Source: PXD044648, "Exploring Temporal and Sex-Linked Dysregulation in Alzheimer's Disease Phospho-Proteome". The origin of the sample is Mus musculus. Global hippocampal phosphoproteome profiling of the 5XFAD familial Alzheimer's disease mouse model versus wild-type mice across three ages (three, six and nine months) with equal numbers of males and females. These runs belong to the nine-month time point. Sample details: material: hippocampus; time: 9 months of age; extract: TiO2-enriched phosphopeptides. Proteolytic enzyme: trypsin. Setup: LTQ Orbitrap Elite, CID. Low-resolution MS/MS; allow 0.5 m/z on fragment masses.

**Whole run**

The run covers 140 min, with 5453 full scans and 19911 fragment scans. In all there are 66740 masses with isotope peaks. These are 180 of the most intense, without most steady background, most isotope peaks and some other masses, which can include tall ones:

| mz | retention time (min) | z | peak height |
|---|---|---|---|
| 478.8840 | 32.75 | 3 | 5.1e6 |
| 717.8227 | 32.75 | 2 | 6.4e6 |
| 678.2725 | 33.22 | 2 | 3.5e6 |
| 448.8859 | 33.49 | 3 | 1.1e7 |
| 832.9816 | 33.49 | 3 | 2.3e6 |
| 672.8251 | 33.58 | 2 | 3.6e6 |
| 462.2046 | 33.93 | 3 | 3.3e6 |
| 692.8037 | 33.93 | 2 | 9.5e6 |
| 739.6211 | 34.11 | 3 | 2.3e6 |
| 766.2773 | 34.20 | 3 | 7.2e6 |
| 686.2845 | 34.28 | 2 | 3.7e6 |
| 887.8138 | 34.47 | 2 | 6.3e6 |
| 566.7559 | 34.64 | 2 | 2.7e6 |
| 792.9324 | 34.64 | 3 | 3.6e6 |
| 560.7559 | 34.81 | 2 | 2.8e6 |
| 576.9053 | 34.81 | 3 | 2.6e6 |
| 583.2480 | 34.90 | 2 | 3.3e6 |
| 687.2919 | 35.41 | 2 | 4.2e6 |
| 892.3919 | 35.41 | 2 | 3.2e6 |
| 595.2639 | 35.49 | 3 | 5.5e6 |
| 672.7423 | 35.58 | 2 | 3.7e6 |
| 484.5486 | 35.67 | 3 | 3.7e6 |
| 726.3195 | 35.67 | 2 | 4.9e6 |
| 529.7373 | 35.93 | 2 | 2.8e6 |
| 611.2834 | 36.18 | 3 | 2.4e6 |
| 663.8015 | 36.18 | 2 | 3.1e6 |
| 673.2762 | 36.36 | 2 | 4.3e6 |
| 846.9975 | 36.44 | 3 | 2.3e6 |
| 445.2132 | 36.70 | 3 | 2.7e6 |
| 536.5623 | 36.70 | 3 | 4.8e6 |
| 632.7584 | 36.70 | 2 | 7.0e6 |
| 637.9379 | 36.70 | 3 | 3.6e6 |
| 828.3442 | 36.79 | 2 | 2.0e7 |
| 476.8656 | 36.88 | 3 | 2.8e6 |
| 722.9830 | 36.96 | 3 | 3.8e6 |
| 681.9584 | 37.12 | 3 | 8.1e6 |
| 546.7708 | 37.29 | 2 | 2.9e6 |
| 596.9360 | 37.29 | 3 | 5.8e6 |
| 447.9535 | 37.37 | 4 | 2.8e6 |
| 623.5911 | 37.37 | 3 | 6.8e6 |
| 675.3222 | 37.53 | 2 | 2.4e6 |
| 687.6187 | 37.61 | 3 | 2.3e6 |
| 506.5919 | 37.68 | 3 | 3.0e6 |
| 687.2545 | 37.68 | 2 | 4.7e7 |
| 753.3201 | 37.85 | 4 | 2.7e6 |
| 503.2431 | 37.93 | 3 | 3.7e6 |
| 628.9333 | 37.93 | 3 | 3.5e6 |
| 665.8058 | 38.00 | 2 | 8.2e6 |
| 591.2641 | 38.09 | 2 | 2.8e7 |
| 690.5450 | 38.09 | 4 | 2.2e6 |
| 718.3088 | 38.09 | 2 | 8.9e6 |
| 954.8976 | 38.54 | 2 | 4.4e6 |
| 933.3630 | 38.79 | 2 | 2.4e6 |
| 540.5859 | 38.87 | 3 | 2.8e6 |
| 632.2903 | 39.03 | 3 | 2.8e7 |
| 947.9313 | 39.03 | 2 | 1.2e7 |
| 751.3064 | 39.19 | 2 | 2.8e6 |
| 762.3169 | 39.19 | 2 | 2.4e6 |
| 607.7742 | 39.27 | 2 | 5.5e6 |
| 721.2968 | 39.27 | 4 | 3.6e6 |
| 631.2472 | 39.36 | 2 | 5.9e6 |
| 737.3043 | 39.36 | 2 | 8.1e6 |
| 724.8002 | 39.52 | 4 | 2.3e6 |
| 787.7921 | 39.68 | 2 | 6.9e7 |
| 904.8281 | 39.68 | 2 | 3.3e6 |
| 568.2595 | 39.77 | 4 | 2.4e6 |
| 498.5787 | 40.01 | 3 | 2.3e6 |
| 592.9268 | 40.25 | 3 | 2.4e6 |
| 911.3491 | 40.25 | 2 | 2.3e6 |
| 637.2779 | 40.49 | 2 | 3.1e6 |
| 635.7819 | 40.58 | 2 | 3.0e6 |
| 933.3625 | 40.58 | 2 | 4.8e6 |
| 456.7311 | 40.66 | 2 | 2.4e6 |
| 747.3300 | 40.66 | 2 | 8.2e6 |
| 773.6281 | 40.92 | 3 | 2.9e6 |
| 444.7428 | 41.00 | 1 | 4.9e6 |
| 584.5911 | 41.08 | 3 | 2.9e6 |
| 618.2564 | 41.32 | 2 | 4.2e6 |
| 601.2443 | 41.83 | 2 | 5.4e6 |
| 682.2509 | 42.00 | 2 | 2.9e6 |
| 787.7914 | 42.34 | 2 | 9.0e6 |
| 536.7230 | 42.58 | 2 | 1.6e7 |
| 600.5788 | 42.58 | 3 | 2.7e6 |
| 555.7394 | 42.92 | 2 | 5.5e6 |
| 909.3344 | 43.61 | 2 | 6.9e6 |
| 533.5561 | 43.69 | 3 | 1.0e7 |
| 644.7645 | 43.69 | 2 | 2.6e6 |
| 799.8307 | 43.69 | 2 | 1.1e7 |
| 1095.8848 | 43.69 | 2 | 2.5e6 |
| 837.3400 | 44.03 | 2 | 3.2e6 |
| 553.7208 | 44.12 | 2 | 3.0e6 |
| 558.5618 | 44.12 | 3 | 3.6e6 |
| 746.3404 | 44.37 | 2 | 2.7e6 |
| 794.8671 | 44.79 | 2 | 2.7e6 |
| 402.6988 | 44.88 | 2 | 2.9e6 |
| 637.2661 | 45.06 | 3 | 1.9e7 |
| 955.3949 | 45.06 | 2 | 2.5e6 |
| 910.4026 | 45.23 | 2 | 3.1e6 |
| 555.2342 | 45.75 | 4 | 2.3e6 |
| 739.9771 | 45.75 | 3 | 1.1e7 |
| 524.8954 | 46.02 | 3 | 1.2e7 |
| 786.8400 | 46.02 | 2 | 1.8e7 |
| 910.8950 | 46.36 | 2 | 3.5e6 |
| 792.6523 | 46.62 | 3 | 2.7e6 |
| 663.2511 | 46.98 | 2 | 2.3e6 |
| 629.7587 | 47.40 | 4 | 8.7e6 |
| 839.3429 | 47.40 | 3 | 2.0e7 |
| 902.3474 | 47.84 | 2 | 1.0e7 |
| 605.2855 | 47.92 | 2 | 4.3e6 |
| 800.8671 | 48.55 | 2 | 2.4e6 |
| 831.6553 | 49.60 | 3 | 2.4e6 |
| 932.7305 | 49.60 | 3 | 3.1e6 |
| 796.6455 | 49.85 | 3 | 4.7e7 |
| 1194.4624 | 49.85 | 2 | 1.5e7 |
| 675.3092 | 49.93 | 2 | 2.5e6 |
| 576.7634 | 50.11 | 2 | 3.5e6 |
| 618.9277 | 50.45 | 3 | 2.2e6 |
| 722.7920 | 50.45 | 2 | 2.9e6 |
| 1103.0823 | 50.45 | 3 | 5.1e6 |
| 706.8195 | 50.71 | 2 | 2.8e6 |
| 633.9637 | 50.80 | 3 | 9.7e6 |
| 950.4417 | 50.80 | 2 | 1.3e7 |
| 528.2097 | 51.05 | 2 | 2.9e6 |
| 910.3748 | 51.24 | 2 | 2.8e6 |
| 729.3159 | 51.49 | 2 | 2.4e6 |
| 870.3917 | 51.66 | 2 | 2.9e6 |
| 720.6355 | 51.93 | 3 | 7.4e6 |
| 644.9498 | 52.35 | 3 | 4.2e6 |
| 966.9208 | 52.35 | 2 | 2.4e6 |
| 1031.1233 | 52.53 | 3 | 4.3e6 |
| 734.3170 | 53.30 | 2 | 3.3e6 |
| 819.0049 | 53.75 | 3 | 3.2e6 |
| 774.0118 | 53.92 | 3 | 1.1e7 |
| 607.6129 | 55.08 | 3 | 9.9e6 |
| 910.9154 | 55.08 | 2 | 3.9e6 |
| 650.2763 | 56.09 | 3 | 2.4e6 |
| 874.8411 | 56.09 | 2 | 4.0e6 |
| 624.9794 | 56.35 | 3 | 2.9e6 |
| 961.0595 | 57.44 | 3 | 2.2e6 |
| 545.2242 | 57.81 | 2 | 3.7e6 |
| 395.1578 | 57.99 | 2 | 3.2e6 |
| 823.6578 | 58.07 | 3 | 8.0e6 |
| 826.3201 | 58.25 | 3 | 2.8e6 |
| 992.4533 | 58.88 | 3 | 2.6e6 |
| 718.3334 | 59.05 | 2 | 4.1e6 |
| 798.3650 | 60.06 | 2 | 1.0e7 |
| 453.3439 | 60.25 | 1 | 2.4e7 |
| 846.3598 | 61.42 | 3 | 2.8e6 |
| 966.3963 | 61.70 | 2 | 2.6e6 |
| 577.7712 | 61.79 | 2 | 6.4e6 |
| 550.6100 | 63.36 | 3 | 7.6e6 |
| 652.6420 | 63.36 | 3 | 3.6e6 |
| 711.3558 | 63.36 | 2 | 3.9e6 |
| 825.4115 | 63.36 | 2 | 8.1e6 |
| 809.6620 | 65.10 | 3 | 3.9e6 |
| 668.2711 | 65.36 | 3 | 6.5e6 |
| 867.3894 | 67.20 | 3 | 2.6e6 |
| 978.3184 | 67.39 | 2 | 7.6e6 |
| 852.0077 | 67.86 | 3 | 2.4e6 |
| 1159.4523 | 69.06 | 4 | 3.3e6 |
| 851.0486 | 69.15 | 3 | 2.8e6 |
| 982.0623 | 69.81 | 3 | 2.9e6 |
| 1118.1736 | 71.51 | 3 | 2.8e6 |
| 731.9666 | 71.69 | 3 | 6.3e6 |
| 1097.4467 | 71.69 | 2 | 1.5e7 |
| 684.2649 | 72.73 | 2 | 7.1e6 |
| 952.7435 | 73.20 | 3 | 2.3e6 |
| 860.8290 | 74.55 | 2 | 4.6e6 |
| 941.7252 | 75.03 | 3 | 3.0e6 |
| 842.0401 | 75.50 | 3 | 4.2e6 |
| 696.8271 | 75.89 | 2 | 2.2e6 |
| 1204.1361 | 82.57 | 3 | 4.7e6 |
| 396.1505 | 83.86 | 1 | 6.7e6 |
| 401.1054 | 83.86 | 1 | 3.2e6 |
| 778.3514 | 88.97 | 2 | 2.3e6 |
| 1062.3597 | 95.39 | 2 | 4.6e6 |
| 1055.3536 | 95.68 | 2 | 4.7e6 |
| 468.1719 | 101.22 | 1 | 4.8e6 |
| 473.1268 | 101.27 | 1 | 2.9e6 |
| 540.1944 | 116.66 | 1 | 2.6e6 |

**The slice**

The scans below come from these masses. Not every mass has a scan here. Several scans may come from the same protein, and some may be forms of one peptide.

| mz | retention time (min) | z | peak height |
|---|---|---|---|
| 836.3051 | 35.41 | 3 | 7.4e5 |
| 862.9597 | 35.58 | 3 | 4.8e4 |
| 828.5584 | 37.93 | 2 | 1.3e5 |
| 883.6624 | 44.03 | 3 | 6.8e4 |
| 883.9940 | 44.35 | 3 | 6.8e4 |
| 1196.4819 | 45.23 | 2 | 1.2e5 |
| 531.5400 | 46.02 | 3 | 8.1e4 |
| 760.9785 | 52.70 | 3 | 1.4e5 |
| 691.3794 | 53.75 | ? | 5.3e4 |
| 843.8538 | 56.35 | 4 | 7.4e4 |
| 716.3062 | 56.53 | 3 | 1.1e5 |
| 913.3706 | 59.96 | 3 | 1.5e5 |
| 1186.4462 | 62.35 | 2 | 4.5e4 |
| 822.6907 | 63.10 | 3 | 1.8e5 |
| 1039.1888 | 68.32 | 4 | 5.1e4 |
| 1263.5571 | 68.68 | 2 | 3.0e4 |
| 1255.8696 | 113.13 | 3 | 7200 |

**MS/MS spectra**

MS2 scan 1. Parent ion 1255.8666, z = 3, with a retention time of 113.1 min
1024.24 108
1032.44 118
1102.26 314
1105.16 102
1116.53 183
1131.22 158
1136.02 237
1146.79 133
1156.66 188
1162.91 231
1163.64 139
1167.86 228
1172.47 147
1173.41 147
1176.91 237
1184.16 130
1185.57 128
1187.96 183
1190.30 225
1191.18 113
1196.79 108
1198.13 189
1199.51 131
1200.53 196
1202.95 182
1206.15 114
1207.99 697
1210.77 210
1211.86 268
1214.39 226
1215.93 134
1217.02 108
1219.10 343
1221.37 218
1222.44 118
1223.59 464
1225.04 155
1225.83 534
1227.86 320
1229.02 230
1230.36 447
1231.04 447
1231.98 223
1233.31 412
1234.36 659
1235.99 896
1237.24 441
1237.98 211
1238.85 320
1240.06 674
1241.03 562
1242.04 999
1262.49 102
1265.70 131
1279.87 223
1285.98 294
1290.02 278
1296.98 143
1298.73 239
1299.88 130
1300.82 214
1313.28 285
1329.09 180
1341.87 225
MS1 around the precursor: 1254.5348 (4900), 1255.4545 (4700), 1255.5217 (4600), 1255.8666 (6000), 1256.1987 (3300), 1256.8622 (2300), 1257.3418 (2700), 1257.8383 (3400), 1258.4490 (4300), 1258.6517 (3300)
Annotation: none made
Ranked matches: not identified

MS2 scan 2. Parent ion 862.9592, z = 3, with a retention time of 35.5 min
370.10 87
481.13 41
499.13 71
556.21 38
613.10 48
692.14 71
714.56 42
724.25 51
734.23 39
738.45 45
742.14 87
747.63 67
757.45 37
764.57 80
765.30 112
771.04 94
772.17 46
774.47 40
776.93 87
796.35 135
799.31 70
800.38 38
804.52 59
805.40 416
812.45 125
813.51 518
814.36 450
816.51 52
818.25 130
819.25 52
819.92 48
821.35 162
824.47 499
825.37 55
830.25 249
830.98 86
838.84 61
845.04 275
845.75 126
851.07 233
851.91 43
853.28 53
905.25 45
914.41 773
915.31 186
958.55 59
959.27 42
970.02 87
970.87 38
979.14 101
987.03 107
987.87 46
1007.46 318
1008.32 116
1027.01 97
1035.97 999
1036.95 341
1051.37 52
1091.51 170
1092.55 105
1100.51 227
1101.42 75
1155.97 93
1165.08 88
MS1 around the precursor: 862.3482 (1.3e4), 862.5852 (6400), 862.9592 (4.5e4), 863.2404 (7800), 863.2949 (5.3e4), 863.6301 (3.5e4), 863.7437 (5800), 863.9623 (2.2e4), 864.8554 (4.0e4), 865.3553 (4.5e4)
Annotation:
- 830.25: y6
- 959.27: y7 +E
- 692.14: y10++ +DT[Phospho]K
- 821.35: y12++ +EE
- 914.41: y14++ +GE
- 979.14: y15++ +E
- 1007.46: y16++ +G
- 1035.97: y17++ +G
- 1100.51: y18++ +E
- 1165.08: y19++ +E
- 970.02: y15-H2O++
- 958.55: y16-H3PO4++
- 987.03: y17-H3PO4++
- 1051.37: y18-H3PO4++
- 370.10: b3-H2O
- 556.21: b5-H2O
- 799.31: b8-H2O
- 812.45: y12-H2O++ or y6-H2O
- 1091.51: y18-H2O++ or b18++
- 800.38: b8-H2O isotope
Ranked matches:
1. EEEEGGEGEEEDT[Phospho]KES[Phospho]EEEEK, near certain
From: Neurofilament light polypeptide (Nefl, P08551)

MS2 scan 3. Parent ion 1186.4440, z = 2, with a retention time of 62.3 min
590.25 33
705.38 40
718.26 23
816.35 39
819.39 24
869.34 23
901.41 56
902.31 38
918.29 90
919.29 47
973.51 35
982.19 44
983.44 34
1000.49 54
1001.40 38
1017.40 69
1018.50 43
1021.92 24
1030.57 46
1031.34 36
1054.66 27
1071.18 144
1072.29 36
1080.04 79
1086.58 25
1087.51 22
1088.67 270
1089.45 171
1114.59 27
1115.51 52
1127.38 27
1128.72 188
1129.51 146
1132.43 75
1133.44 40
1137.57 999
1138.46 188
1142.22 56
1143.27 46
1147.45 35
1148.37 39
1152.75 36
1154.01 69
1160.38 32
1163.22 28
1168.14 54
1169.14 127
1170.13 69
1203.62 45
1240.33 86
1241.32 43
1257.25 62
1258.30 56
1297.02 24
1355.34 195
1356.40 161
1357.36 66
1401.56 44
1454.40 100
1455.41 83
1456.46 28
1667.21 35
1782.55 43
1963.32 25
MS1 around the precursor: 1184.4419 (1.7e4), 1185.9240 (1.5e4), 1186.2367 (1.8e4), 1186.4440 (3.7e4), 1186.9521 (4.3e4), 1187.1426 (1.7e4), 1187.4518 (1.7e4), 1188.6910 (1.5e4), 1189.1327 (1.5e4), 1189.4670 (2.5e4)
Annotation:
- 1169.14: y9
- 1240.33: y10 +A
- 1355.34: y11 +D
- 1454.40: y12 +V
- 1782.55: y15 +DNV
- 590.25: b5
- 705.38: b6 +D
- 819.39: b7 +N
- 918.29: b8 +V
- 1017.40: b9 +V
- 1132.43: b10 +D
- 1203.62: b11 +A
- 718.26: y6-H3PO4
- 1071.18: y9-H3PO4
- 1142.22: y10-H3PO4
- 1257.25: y11-H3PO4
- 901.41: b8-NH3
- 1000.49: b9-NH3
- 1115.51: b10-NH3
- 1137.57: precursor-H3PO4++
- 902.31: b8-NH3 isotope
- 919.29: b8 isotope
- 1001.40: b9-NH3 isotope
- 1018.50: b9 isotope
- 1072.29: y9-H3PO4 isotope
- 1133.44: b10 isotope
- 1143.27: y10-H3PO4 isotope
- 1170.13: y9 isotope
- 1241.32: y10 isotope
- 1258.30: y11-H3PO4 isotope
Ranked matches:
1. NVVNYDNVVDAGS[Phospho]ET[Phospho]DEEDK, near certain
From: Zinc finger E-box-binding homeobox 2 (Zeb2, Q9R0G7)

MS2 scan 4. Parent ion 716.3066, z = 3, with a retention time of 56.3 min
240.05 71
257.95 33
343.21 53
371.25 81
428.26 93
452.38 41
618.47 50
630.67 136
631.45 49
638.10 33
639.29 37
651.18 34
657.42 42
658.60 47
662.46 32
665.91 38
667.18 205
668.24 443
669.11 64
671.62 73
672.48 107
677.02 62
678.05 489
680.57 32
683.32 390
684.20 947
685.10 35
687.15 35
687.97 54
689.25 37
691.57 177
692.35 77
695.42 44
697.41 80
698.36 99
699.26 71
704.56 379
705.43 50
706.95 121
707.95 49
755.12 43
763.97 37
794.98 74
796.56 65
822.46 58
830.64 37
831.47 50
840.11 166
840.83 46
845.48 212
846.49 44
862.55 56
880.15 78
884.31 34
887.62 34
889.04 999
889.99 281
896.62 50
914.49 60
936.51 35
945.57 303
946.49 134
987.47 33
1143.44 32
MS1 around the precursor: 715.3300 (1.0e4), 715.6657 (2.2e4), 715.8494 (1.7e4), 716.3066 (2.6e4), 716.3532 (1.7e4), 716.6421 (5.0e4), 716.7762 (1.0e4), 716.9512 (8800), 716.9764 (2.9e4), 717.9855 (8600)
Annotation:
- 428.26: y7++
- 845.48: y14++
- 889.04: y15++ +S
- 945.57: y16++ +I
- 630.67: y16+++
- 668.24: y17+++ +L
- 371.25: b4
- 639.29: b6 +ST[Phospho]
- 695.42: b13++
- 796.56: y14-H3PO4++
- 840.11: y15-H3PO4++
- 896.62: y16-H3PO4++
- 691.57: y18-H2O+++
- 914.49: b10-H3PO4
- 887.62: b17-H3PO4++
- 683.32: precursor-H3PO4+++
Ranked matches:
1. GSLIST[Phospho]DSGNS[Phospho]LPDRNPEK, toss-up
2. GSLISTDS[Phospho]GNS[Phospho]LPDRNPEK, long shot
3. GSLIST[Phospho]DS[Phospho]GNSLPDRNPEK, long shot
4. GSLIS[Phospho]TDSGNS[Phospho]LPDRNPEK, long shot
Too few site-determining ions to place the modification firmly.
From: Dedicator of cytokinesis protein 9 (Dock9, Q8BIK4)

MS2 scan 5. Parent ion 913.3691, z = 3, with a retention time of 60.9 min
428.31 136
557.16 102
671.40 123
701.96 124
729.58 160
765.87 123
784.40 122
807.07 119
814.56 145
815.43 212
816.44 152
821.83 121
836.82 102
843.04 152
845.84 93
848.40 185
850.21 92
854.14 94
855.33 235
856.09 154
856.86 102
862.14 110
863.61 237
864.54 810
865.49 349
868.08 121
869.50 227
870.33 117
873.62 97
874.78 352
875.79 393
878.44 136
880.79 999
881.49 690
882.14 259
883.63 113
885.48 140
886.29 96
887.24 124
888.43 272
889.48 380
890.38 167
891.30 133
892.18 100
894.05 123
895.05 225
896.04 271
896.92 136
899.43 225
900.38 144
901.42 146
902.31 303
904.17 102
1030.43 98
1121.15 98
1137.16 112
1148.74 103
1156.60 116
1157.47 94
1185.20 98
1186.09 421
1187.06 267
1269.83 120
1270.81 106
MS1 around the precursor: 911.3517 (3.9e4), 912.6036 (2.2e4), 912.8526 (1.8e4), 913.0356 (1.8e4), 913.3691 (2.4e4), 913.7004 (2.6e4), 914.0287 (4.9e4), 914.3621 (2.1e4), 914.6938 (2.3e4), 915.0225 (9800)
Annotation: none made
Ranked matches: no reliable match

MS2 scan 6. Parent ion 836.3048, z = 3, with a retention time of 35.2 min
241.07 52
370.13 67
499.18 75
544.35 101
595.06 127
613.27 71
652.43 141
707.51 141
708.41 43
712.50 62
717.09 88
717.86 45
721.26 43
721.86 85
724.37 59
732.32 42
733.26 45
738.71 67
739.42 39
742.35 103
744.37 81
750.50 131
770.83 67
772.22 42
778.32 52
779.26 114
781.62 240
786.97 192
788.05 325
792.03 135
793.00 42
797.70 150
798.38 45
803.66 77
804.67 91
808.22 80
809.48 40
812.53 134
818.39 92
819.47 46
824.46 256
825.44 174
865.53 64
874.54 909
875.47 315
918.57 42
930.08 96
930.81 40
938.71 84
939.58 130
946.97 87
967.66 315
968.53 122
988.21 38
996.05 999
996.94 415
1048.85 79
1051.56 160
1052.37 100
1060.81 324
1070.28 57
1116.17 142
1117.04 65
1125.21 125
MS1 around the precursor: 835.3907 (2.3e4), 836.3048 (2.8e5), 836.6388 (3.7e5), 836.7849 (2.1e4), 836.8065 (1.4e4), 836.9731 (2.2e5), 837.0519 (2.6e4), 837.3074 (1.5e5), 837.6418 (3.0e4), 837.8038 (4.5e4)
Against scan 2, the neutral mass is about 79.96 Da lighter. Moved by the same mass, divided by the ion's charge: that scan's y10++ to 652.43, y12++ to 781.62, y14++ to 874.54, y16++ to 967.66, y17++ to 996.05.
Annotation:
- 595.06: y9++
- 652.43: y10++ +D
- 717.09: y11++ +E
- 781.62: y12++ +E
- 874.54: y14++ +GE
- 967.66: y16++ +GE
- 996.05: y17++ +G
- 1060.81: y18++ +E
- 707.51: y18+++
- 1125.21: y19++ +E
- 733.26: y6-NH3
- 930.08: y15-H2O++
- 918.57: y16-H3PO4++
- 946.97: y17-H3PO4++
- 241.07: b2-H2O
- 370.13: b3-H2O
- 499.18: b4-H2O
- 613.27: b6-H2O
- 750.50: y6 or y19+++
- 938.71: y15++ or b17-H3PO4++
Ranked matches:
1. EEEEGGEGEEEDT[Phospho]KESEEEEK, toss-up
2. EEEEGGEGEEEDTKES[Phospho]EEEEK, toss-up
Too few site-determining ions to place the modification firmly.
From: Neurofilament light polypeptide (Nefl, P08551)

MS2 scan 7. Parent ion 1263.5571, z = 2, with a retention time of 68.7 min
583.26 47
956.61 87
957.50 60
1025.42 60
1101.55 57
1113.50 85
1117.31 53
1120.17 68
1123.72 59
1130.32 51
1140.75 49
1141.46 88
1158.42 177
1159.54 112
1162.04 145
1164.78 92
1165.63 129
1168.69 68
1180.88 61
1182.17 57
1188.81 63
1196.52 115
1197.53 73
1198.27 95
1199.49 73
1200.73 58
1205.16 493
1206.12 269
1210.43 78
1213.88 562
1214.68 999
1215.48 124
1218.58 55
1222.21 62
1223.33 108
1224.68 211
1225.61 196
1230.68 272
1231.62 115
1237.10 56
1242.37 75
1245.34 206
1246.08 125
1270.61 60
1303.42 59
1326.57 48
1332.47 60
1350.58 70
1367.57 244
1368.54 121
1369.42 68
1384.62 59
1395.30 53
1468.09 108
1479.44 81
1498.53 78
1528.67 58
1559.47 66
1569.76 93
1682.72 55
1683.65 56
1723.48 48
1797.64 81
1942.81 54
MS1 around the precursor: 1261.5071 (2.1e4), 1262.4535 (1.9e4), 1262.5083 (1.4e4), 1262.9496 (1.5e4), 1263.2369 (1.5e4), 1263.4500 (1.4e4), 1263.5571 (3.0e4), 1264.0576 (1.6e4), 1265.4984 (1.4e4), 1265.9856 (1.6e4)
Annotation:
- 583.26: y5
- 1270.61: y12
- 1367.57: y13 +P
- 1569.76: y15 +SD
- 1682.72: y16 +L
- 1797.64: y17 +D
- 956.61: b10
- 1158.42: b12 +SD
- 1326.57: b14 +PA
- 1942.81: b20
- 1101.55: y11-H3PO4
- 1350.58: y13-NH3
- 1384.62: y14-H3PO4
- 1025.42: b11-H2O
- 1140.75: b12-H2O
- 1141.46: b12-NH3
- 1213.88: precursor-H3PO4++
- 957.50: b10 isotope
- 1159.54: b12 isotope
- 1368.54: y13 isotope
- 1683.65: y16 isotope
Ranked matches:
1. GSAGNEVIDLSDPASNSTNLS[Phospho]PDGK selected as M+1, very likely
From: NEDD4-binding protein 1 (N4bp1, Q6A037)

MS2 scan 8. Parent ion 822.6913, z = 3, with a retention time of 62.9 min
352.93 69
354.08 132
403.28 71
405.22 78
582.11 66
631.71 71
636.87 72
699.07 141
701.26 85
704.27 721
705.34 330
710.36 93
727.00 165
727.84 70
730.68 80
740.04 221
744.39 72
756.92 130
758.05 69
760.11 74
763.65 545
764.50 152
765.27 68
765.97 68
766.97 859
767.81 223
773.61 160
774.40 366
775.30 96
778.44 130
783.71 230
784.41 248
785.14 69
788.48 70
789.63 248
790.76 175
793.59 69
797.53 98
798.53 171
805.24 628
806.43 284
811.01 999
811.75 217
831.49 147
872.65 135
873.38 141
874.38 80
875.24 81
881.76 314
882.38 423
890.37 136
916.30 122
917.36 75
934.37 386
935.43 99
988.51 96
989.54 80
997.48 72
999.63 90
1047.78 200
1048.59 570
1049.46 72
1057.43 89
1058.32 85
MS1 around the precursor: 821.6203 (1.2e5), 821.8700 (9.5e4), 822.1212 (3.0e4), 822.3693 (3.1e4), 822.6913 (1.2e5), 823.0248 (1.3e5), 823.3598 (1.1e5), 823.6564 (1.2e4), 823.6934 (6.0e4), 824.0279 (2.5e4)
Annotation:
- 405.22: y3 +TER
- 704.27: y6 +PSD
- 805.24: y7 +T
- 403.28: y7++
- 934.37: y8 +E
- 631.71: y11++ +TNL
- 740.04: y13++ +TD
- 1057.43: y19++
- 354.08: b3 +GDT[Phospho]
- 774.40: b7
- 875.24: b8 +T
- 988.51: b9 +I
- 710.36: b13++
- 766.97: b14++ +L
- 831.49: b15++ +E
- 916.30: y8-H2O
- 890.37: b9-H3PO4
- 701.26: b13-H2O++
- 881.76: b16++ or b17-H3PO4++
- 705.34: y6 isotope
- 775.30: b7 isotope
- 806.43: y7 isotope
- 935.43: y8 isotope
Ranked matches:
1. GDT[Phospho]PPPETITDTNLETPSDTER, likely
2. GDTPPPET[Phospho]ITDTNLETPSDTER, long shot
Too few site-determining ions to place the modification firmly.
From: Capping protein inhibiting regulator of actin like (Cracdl, E9Q3M9)

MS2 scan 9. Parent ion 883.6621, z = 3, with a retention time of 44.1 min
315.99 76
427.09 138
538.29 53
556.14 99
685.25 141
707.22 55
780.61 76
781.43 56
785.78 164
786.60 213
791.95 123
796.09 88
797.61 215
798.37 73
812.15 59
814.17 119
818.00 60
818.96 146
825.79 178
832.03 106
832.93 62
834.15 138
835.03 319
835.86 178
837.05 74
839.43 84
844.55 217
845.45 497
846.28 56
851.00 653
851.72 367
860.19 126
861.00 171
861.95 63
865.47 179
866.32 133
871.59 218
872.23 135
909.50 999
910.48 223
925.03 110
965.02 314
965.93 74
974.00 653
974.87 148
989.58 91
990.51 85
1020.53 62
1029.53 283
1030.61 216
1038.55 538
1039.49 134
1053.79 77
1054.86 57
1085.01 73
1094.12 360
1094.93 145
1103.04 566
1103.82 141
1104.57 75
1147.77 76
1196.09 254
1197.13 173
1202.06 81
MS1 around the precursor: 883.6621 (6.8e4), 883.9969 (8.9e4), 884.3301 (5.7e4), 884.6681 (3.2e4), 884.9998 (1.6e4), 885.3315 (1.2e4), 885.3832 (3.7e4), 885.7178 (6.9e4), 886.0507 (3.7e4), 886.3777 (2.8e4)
Annotation:
- 845.45: y14++
- 909.50: y16++ +GA
- 974.00: y17++ +E
- 1038.55: y18++ +E
- 1103.04: y19++ +E
- 1196.09: y21++ +GE
- 315.99: b3 +EEG
- 538.29: y10-H3PO4++
- 925.03: y17-H3PO4++
- 965.02: y17-H2O++
- 989.58: y18-H3PO4++
- 1029.53: y18-H2O++
- 1053.79: y19-H3PO4++
- 427.09: b4-H2O
- 556.14: b5-H2O
- 685.25: b6-H2O
- 851.00: precursor-H3PO4+++
Ranked matches:
1. EEGEEEEGAEEEEAAKDESEDT[Phospho]K, toss-up
2. EEGEEEEGAEEEEAAKDES[Phospho]EDTK, toss-up
Too few site-determining ions to place the modification firmly.
From: Neurofilament light polypeptide (Nefl, P08551)

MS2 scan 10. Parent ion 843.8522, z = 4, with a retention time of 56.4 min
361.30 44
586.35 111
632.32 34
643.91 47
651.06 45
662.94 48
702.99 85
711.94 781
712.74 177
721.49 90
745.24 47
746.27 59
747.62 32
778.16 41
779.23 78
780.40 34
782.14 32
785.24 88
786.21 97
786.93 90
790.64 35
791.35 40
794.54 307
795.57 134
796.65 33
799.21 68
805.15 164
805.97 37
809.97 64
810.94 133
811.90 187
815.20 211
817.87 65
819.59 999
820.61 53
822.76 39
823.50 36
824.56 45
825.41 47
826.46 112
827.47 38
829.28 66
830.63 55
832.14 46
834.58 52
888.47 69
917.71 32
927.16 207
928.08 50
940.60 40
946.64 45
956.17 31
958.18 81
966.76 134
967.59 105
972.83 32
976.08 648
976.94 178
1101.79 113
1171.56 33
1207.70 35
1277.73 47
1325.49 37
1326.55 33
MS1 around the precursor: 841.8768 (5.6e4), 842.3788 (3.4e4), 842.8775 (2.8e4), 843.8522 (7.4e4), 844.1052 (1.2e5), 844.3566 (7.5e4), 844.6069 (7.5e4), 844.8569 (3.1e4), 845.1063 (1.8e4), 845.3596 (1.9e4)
Annotation:
- 721.49: y7
- 361.30: y7++
- 888.47: y8 +S[Phospho]
- 1171.56: y11 +PDA
- 586.35: y11++
- 1325.49: y13 +PG
- 711.94: y14++ +P
- 966.76: y29+++
- 632.32: b6
- 940.60: b19++
- 976.08: b20++ +A
- 1101.79: b23++ +PPG
- 1207.70: b25++ +PD
- 662.94: y14-H3PO4++
- 643.91: b14-H3PO4++
- 927.16: b20-H3PO4++
- 1277.73: b27-H3PO4++
- 819.59: precursor-H3PO4++++
- 1326.55: y13 isotope
Ranked matches:
1. SSTEARPGTSTAGT[Phospho]PDGPEAPPGPDAS[Phospho]PDASFGK, toss-up
2. SSTEARPGTS[Phospho]TAGTPDGPEAPPGPDAS[Phospho]PDASFGK, long shot
3. SSTEARPGT[Phospho]STAGTPDGPEAPPGPDAS[Phospho]PDASFGK, long shot
4. SSTEARPGTST[Phospho]AGTPDGPEAPPGPDAS[Phospho]PDASFGK, long shot
Too few site-determining ions to place the modification firmly.
From: Membrane-associated phosphatidylinositol transfer protein 1 (Pitpnm1, O35954)

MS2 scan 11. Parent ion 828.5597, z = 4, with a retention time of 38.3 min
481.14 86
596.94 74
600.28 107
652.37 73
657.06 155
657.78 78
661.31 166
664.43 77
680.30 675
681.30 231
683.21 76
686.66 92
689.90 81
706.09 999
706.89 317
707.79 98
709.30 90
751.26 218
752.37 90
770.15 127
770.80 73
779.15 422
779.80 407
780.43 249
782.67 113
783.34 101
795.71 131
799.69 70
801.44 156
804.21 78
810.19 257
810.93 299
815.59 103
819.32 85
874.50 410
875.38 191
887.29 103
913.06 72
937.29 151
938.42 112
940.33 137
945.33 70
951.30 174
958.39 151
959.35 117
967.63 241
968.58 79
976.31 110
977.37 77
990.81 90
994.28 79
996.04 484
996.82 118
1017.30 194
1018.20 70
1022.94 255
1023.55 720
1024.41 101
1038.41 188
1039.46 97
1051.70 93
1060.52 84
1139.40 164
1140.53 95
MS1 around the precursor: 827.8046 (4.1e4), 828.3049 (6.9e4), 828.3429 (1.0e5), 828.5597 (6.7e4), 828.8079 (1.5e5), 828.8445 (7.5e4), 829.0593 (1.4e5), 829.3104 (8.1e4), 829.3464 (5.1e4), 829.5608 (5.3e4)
Annotation:
- 874.50: y14++
- 967.63: y16++ +GE
- 996.04: y17++ +G
- 664.43: y17+++
- 1060.52: y18++ +E
- 951.30: y24+++
- 994.28: y25+++ +E
- 596.94: b10++
- 661.31: b11++ +E
- 689.90: b12++ +G
- 940.33: b17++
- 1023.55: y26+++ or b27-H3PO4+++
Ranked matches:
1. DESEDTKEEEEGGEGEEEDTKES[Phospho]EEEEK, very likely
2. DESEDTKEEEEGGEGEEEDT[Phospho]KESEEEEK, long shot
Too few site-determining ions to place the modification firmly.
From: Neurofilament light polypeptide (Nefl, P08551)

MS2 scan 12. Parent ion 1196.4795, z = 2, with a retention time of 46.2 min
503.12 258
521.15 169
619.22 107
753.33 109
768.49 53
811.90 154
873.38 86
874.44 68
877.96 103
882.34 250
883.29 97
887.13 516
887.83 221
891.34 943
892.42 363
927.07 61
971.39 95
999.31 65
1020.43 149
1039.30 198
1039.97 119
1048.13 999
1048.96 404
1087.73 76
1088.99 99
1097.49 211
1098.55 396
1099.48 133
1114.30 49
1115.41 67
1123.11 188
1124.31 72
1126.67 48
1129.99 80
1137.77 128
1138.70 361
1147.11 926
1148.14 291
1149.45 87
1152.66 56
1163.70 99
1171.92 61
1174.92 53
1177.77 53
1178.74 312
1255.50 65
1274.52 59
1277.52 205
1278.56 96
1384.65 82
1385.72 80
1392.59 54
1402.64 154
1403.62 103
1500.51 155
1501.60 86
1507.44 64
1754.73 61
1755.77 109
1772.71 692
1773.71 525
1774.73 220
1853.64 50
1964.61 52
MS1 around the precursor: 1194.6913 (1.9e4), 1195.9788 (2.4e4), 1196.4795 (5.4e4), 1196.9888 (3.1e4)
Annotation:
- 891.34: y9
- 1020.43: y10 +E
- 1149.45: y11 +E
- 1277.52: y13 +GA
- 1392.59: y14 +D
- 1507.44: y15 +D
- 1772.71: y18 +PPA
- 887.13: y18++
- 1048.13: y21++ +PPQ
- 619.22: b5
- 999.31: b9
- 1114.30: b10 +D
- 1500.51: b14
- 503.12: y5-H2O
- 873.38: y9-H2O
- 1754.73: y18-H2O
- 1755.77: y18-NH3
- 877.96: y18-H2O++
- 1097.49: b10-NH3
- 1402.64: b14-H3PO4
- 1853.64: b18-NH3
- 971.39: a9
- 521.15: y5 or b5-H3PO4
- 1147.11: precursor-H3PO4++
- 892.42: y9 isotope
- 1278.56: y13 isotope
- 1403.62: b14-H3PO4 isotope
- 1501.60: b14 isotope
- 1773.71: y18 isotope
Ranked matches:
1. ES[Phospho]PPQPPADDGAEEPGSETSDAK selected as M+1, very likely
From: Microtubule-associated protein tau (Mapt, P10637)

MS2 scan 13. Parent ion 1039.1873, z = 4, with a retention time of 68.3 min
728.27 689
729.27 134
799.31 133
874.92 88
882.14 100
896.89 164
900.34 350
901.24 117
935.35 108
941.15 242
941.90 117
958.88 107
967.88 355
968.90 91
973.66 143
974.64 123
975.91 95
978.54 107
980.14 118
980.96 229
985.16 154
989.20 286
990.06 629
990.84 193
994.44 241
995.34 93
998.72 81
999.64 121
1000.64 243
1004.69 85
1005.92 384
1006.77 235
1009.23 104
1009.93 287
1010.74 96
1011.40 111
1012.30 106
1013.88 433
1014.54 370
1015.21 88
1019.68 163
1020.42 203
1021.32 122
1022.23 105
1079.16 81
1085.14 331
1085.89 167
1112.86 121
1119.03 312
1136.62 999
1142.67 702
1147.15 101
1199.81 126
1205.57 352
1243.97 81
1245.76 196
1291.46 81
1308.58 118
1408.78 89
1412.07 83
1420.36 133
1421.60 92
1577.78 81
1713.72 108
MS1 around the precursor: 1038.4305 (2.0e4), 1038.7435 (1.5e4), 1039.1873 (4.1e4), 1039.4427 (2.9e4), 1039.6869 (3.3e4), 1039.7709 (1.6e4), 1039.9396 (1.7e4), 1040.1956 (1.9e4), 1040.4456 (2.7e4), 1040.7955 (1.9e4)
Annotation:
- 728.27: y6
- 900.34: y8 +TA
- 999.64: y9 +V
- 1420.36: b27++
- 980.96: b20-H3PO4++
- 1577.78: b30++ or y30++
- 1014.54: precursor-H3PO4++++
- 729.27: y6 isotope
- 901.24: y8 isotope
Ranked matches:
1. ES[Phospho]PPQPPADDGAEEPGSETSDAKST[Phospho]PTAEDVTAPLVDER selected as M+1, long shot
2. ES[Phospho]PPQPPADDGAEEPGSETSDAKS[Phospho]TPTAEDVTAPLVDER selected as M+1, long shot
3. ESPPQPPADDGAEEPGS[Phospho]ETSDAKST[Phospho]PTAEDVTAPLVDER selected as M+1, long shot
4. ES[Phospho]PPQPPADDGAEEPGSETSDAKSTPT[Phospho]AEDVTAPLVDER selected as M+1, long shot
Too few site-determining ions to place the modification firmly.
From: Microtubule-associated protein tau (Mapt, P10637), if the peptide is right

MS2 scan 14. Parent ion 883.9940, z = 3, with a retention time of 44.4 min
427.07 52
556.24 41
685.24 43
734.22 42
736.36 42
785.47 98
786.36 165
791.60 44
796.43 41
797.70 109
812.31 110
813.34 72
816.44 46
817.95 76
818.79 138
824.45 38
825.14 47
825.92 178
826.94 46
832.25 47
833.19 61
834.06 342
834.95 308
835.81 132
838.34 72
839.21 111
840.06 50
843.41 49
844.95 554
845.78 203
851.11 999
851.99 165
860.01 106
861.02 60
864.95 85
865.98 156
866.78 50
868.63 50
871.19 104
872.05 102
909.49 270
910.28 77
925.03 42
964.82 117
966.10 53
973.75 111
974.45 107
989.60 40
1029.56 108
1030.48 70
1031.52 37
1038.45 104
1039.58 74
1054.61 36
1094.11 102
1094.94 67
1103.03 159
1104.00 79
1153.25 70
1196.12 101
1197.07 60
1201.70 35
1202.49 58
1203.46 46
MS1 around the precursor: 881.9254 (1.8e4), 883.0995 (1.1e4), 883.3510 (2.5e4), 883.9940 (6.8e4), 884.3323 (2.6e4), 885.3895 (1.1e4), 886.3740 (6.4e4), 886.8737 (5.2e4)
Annotation:
- 844.95: y14++
- 909.49: y16++ +GA
- 973.75: y17++ +E
- 1038.45: y18++ +E
- 1103.03: y19++ +E
- 1196.12: y21++ +GE
- 797.70: y21+++
- 832.25: b7
- 796.43: y14-H3PO4++
- 925.03: y17-H3PO4++
- 989.60: y18-H3PO4++
- 1029.56: y18-H2O++
- 1094.11: y19-H2O++
- 427.07: b4-H2O
- 556.24: b5-H2O
- 685.24: b6-H2O
- 871.19: b8-H2O
- 864.95: b16-H2O++
- 851.11: precursor-H3PO4+++
Ranked matches:
1. EEGEEEEGAEEEEAAKDES[Phospho]EDTK selected as M+1, likely
2. EEGEEEEGAEEEEAAKDESEDT[Phospho]K selected as M+1, long shot
Too few site-determining ions to place the modification firmly.
From: Neurofilament light polypeptide (Nefl, P08551)

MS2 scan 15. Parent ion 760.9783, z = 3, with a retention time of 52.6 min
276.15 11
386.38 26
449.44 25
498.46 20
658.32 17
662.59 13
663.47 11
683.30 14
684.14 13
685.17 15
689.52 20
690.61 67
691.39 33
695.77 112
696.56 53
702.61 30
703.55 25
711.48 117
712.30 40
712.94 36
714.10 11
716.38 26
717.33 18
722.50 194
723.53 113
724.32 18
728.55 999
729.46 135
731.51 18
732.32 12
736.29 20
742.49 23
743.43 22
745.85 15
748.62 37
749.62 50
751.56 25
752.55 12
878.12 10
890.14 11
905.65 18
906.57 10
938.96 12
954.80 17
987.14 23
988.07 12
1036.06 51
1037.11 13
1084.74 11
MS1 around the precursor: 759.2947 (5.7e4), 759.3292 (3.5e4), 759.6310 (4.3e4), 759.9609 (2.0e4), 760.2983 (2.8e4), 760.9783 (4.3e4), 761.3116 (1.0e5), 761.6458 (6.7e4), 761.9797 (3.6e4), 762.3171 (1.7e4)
Annotation:
- 386.38: y6++
- 498.46: y8++ +GS[Phospho]
- 449.44: y8-H3PO4++
- 987.14: y18-H3PO4++
- 728.55: precursor-H3PO4+++
Ranked matches:
1. LPS[Phospho]SSSEMGSQDGS[Phospho]PLRETR, long shot
2. LPSSSS[Phospho]EMGSQDGS[Phospho]PLRETR, long shot
3. LPSS[Phospho]SSEMGSQDGS[Phospho]PLRETR, long shot
4. LPSSSSEMGS[Phospho]QDGS[Phospho]PLRETR, long shot
Too few site-determining ions to place the modification firmly.
From: Glutathione hydrolase 7 (Ggt7, Q99JP7), if the peptide is right

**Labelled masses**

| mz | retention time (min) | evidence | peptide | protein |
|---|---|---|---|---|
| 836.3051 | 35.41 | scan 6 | EEEEGGEGEEEDT[Phospho]KESEEEEK (site uncertain) | Nefl |
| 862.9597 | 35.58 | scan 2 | EEEEGGEGEEEDT[Phospho]KES[Phospho]EEEEK | Nefl |
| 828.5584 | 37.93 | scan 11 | DESEDTKEEEEGGEGEEEDTKES[Phospho]EEEEK (site uncertain) | Nefl |
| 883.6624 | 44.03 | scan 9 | EEGEEEEGAEEEEAAKDESEDT[Phospho]K (site uncertain) | Nefl |
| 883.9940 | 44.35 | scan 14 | EEGEEEEGAEEEEAAKDES[Phospho]EDTK selected as M+1 (site uncertain) | Nefl |
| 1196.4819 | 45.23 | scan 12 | ES[Phospho]PPQPPADDGAEEPGSETSDAK selected as M+1 | Mapt |
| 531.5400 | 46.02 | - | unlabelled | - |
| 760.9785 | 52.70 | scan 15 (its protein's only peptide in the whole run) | LPS[Phospho]SSSEMGSQDGS[Phospho]PLRETR (only a guess) | Ggt7, if the peptide is right (rests on one peptide) |
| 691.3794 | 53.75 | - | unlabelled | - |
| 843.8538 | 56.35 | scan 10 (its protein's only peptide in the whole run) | SSTEARPGTSTAGT[Phospho]PDGPEAPPGPDAS[Phospho]PDASFGK (site uncertain) | Pitpnm1 (rests on one peptide) |
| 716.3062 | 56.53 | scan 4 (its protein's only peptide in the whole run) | GSLIST[Phospho]DSGNS[Phospho]LPDRNPEK (site uncertain) | Dock9 (rests on one peptide) |
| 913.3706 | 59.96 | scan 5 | unlabelled | - |
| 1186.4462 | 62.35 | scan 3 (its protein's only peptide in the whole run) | NVVNYDNVVDAGS[Phospho]ET[Phospho]DEEDK | Zeb2 (rests on one peptide) |
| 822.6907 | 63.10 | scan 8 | GDT[Phospho]PPPETITDTNLETPSDTER (site uncertain) | Cracdl |
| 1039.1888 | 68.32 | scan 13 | ES[Phospho]PPQPPADDGAEEPGSETSDAKST[Phospho]PTAEDVTAPLVDER selected as M+1 (only a guess) | Mapt, if the peptide is right |
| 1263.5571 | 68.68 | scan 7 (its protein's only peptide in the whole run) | GSAGNEVIDLSDPASNSTNLS[Phospho]PDGK selected as M+1 | N4bp1 (rests on one peptide) |
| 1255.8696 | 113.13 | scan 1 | unlabelled | - |

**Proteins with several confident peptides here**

- Scans 2, 6, 9, 11 and 14: 3 peptides of Neurofilament light polypeptide (Nefl, P08551). These scans cover residues 485-528 of its 543 residues.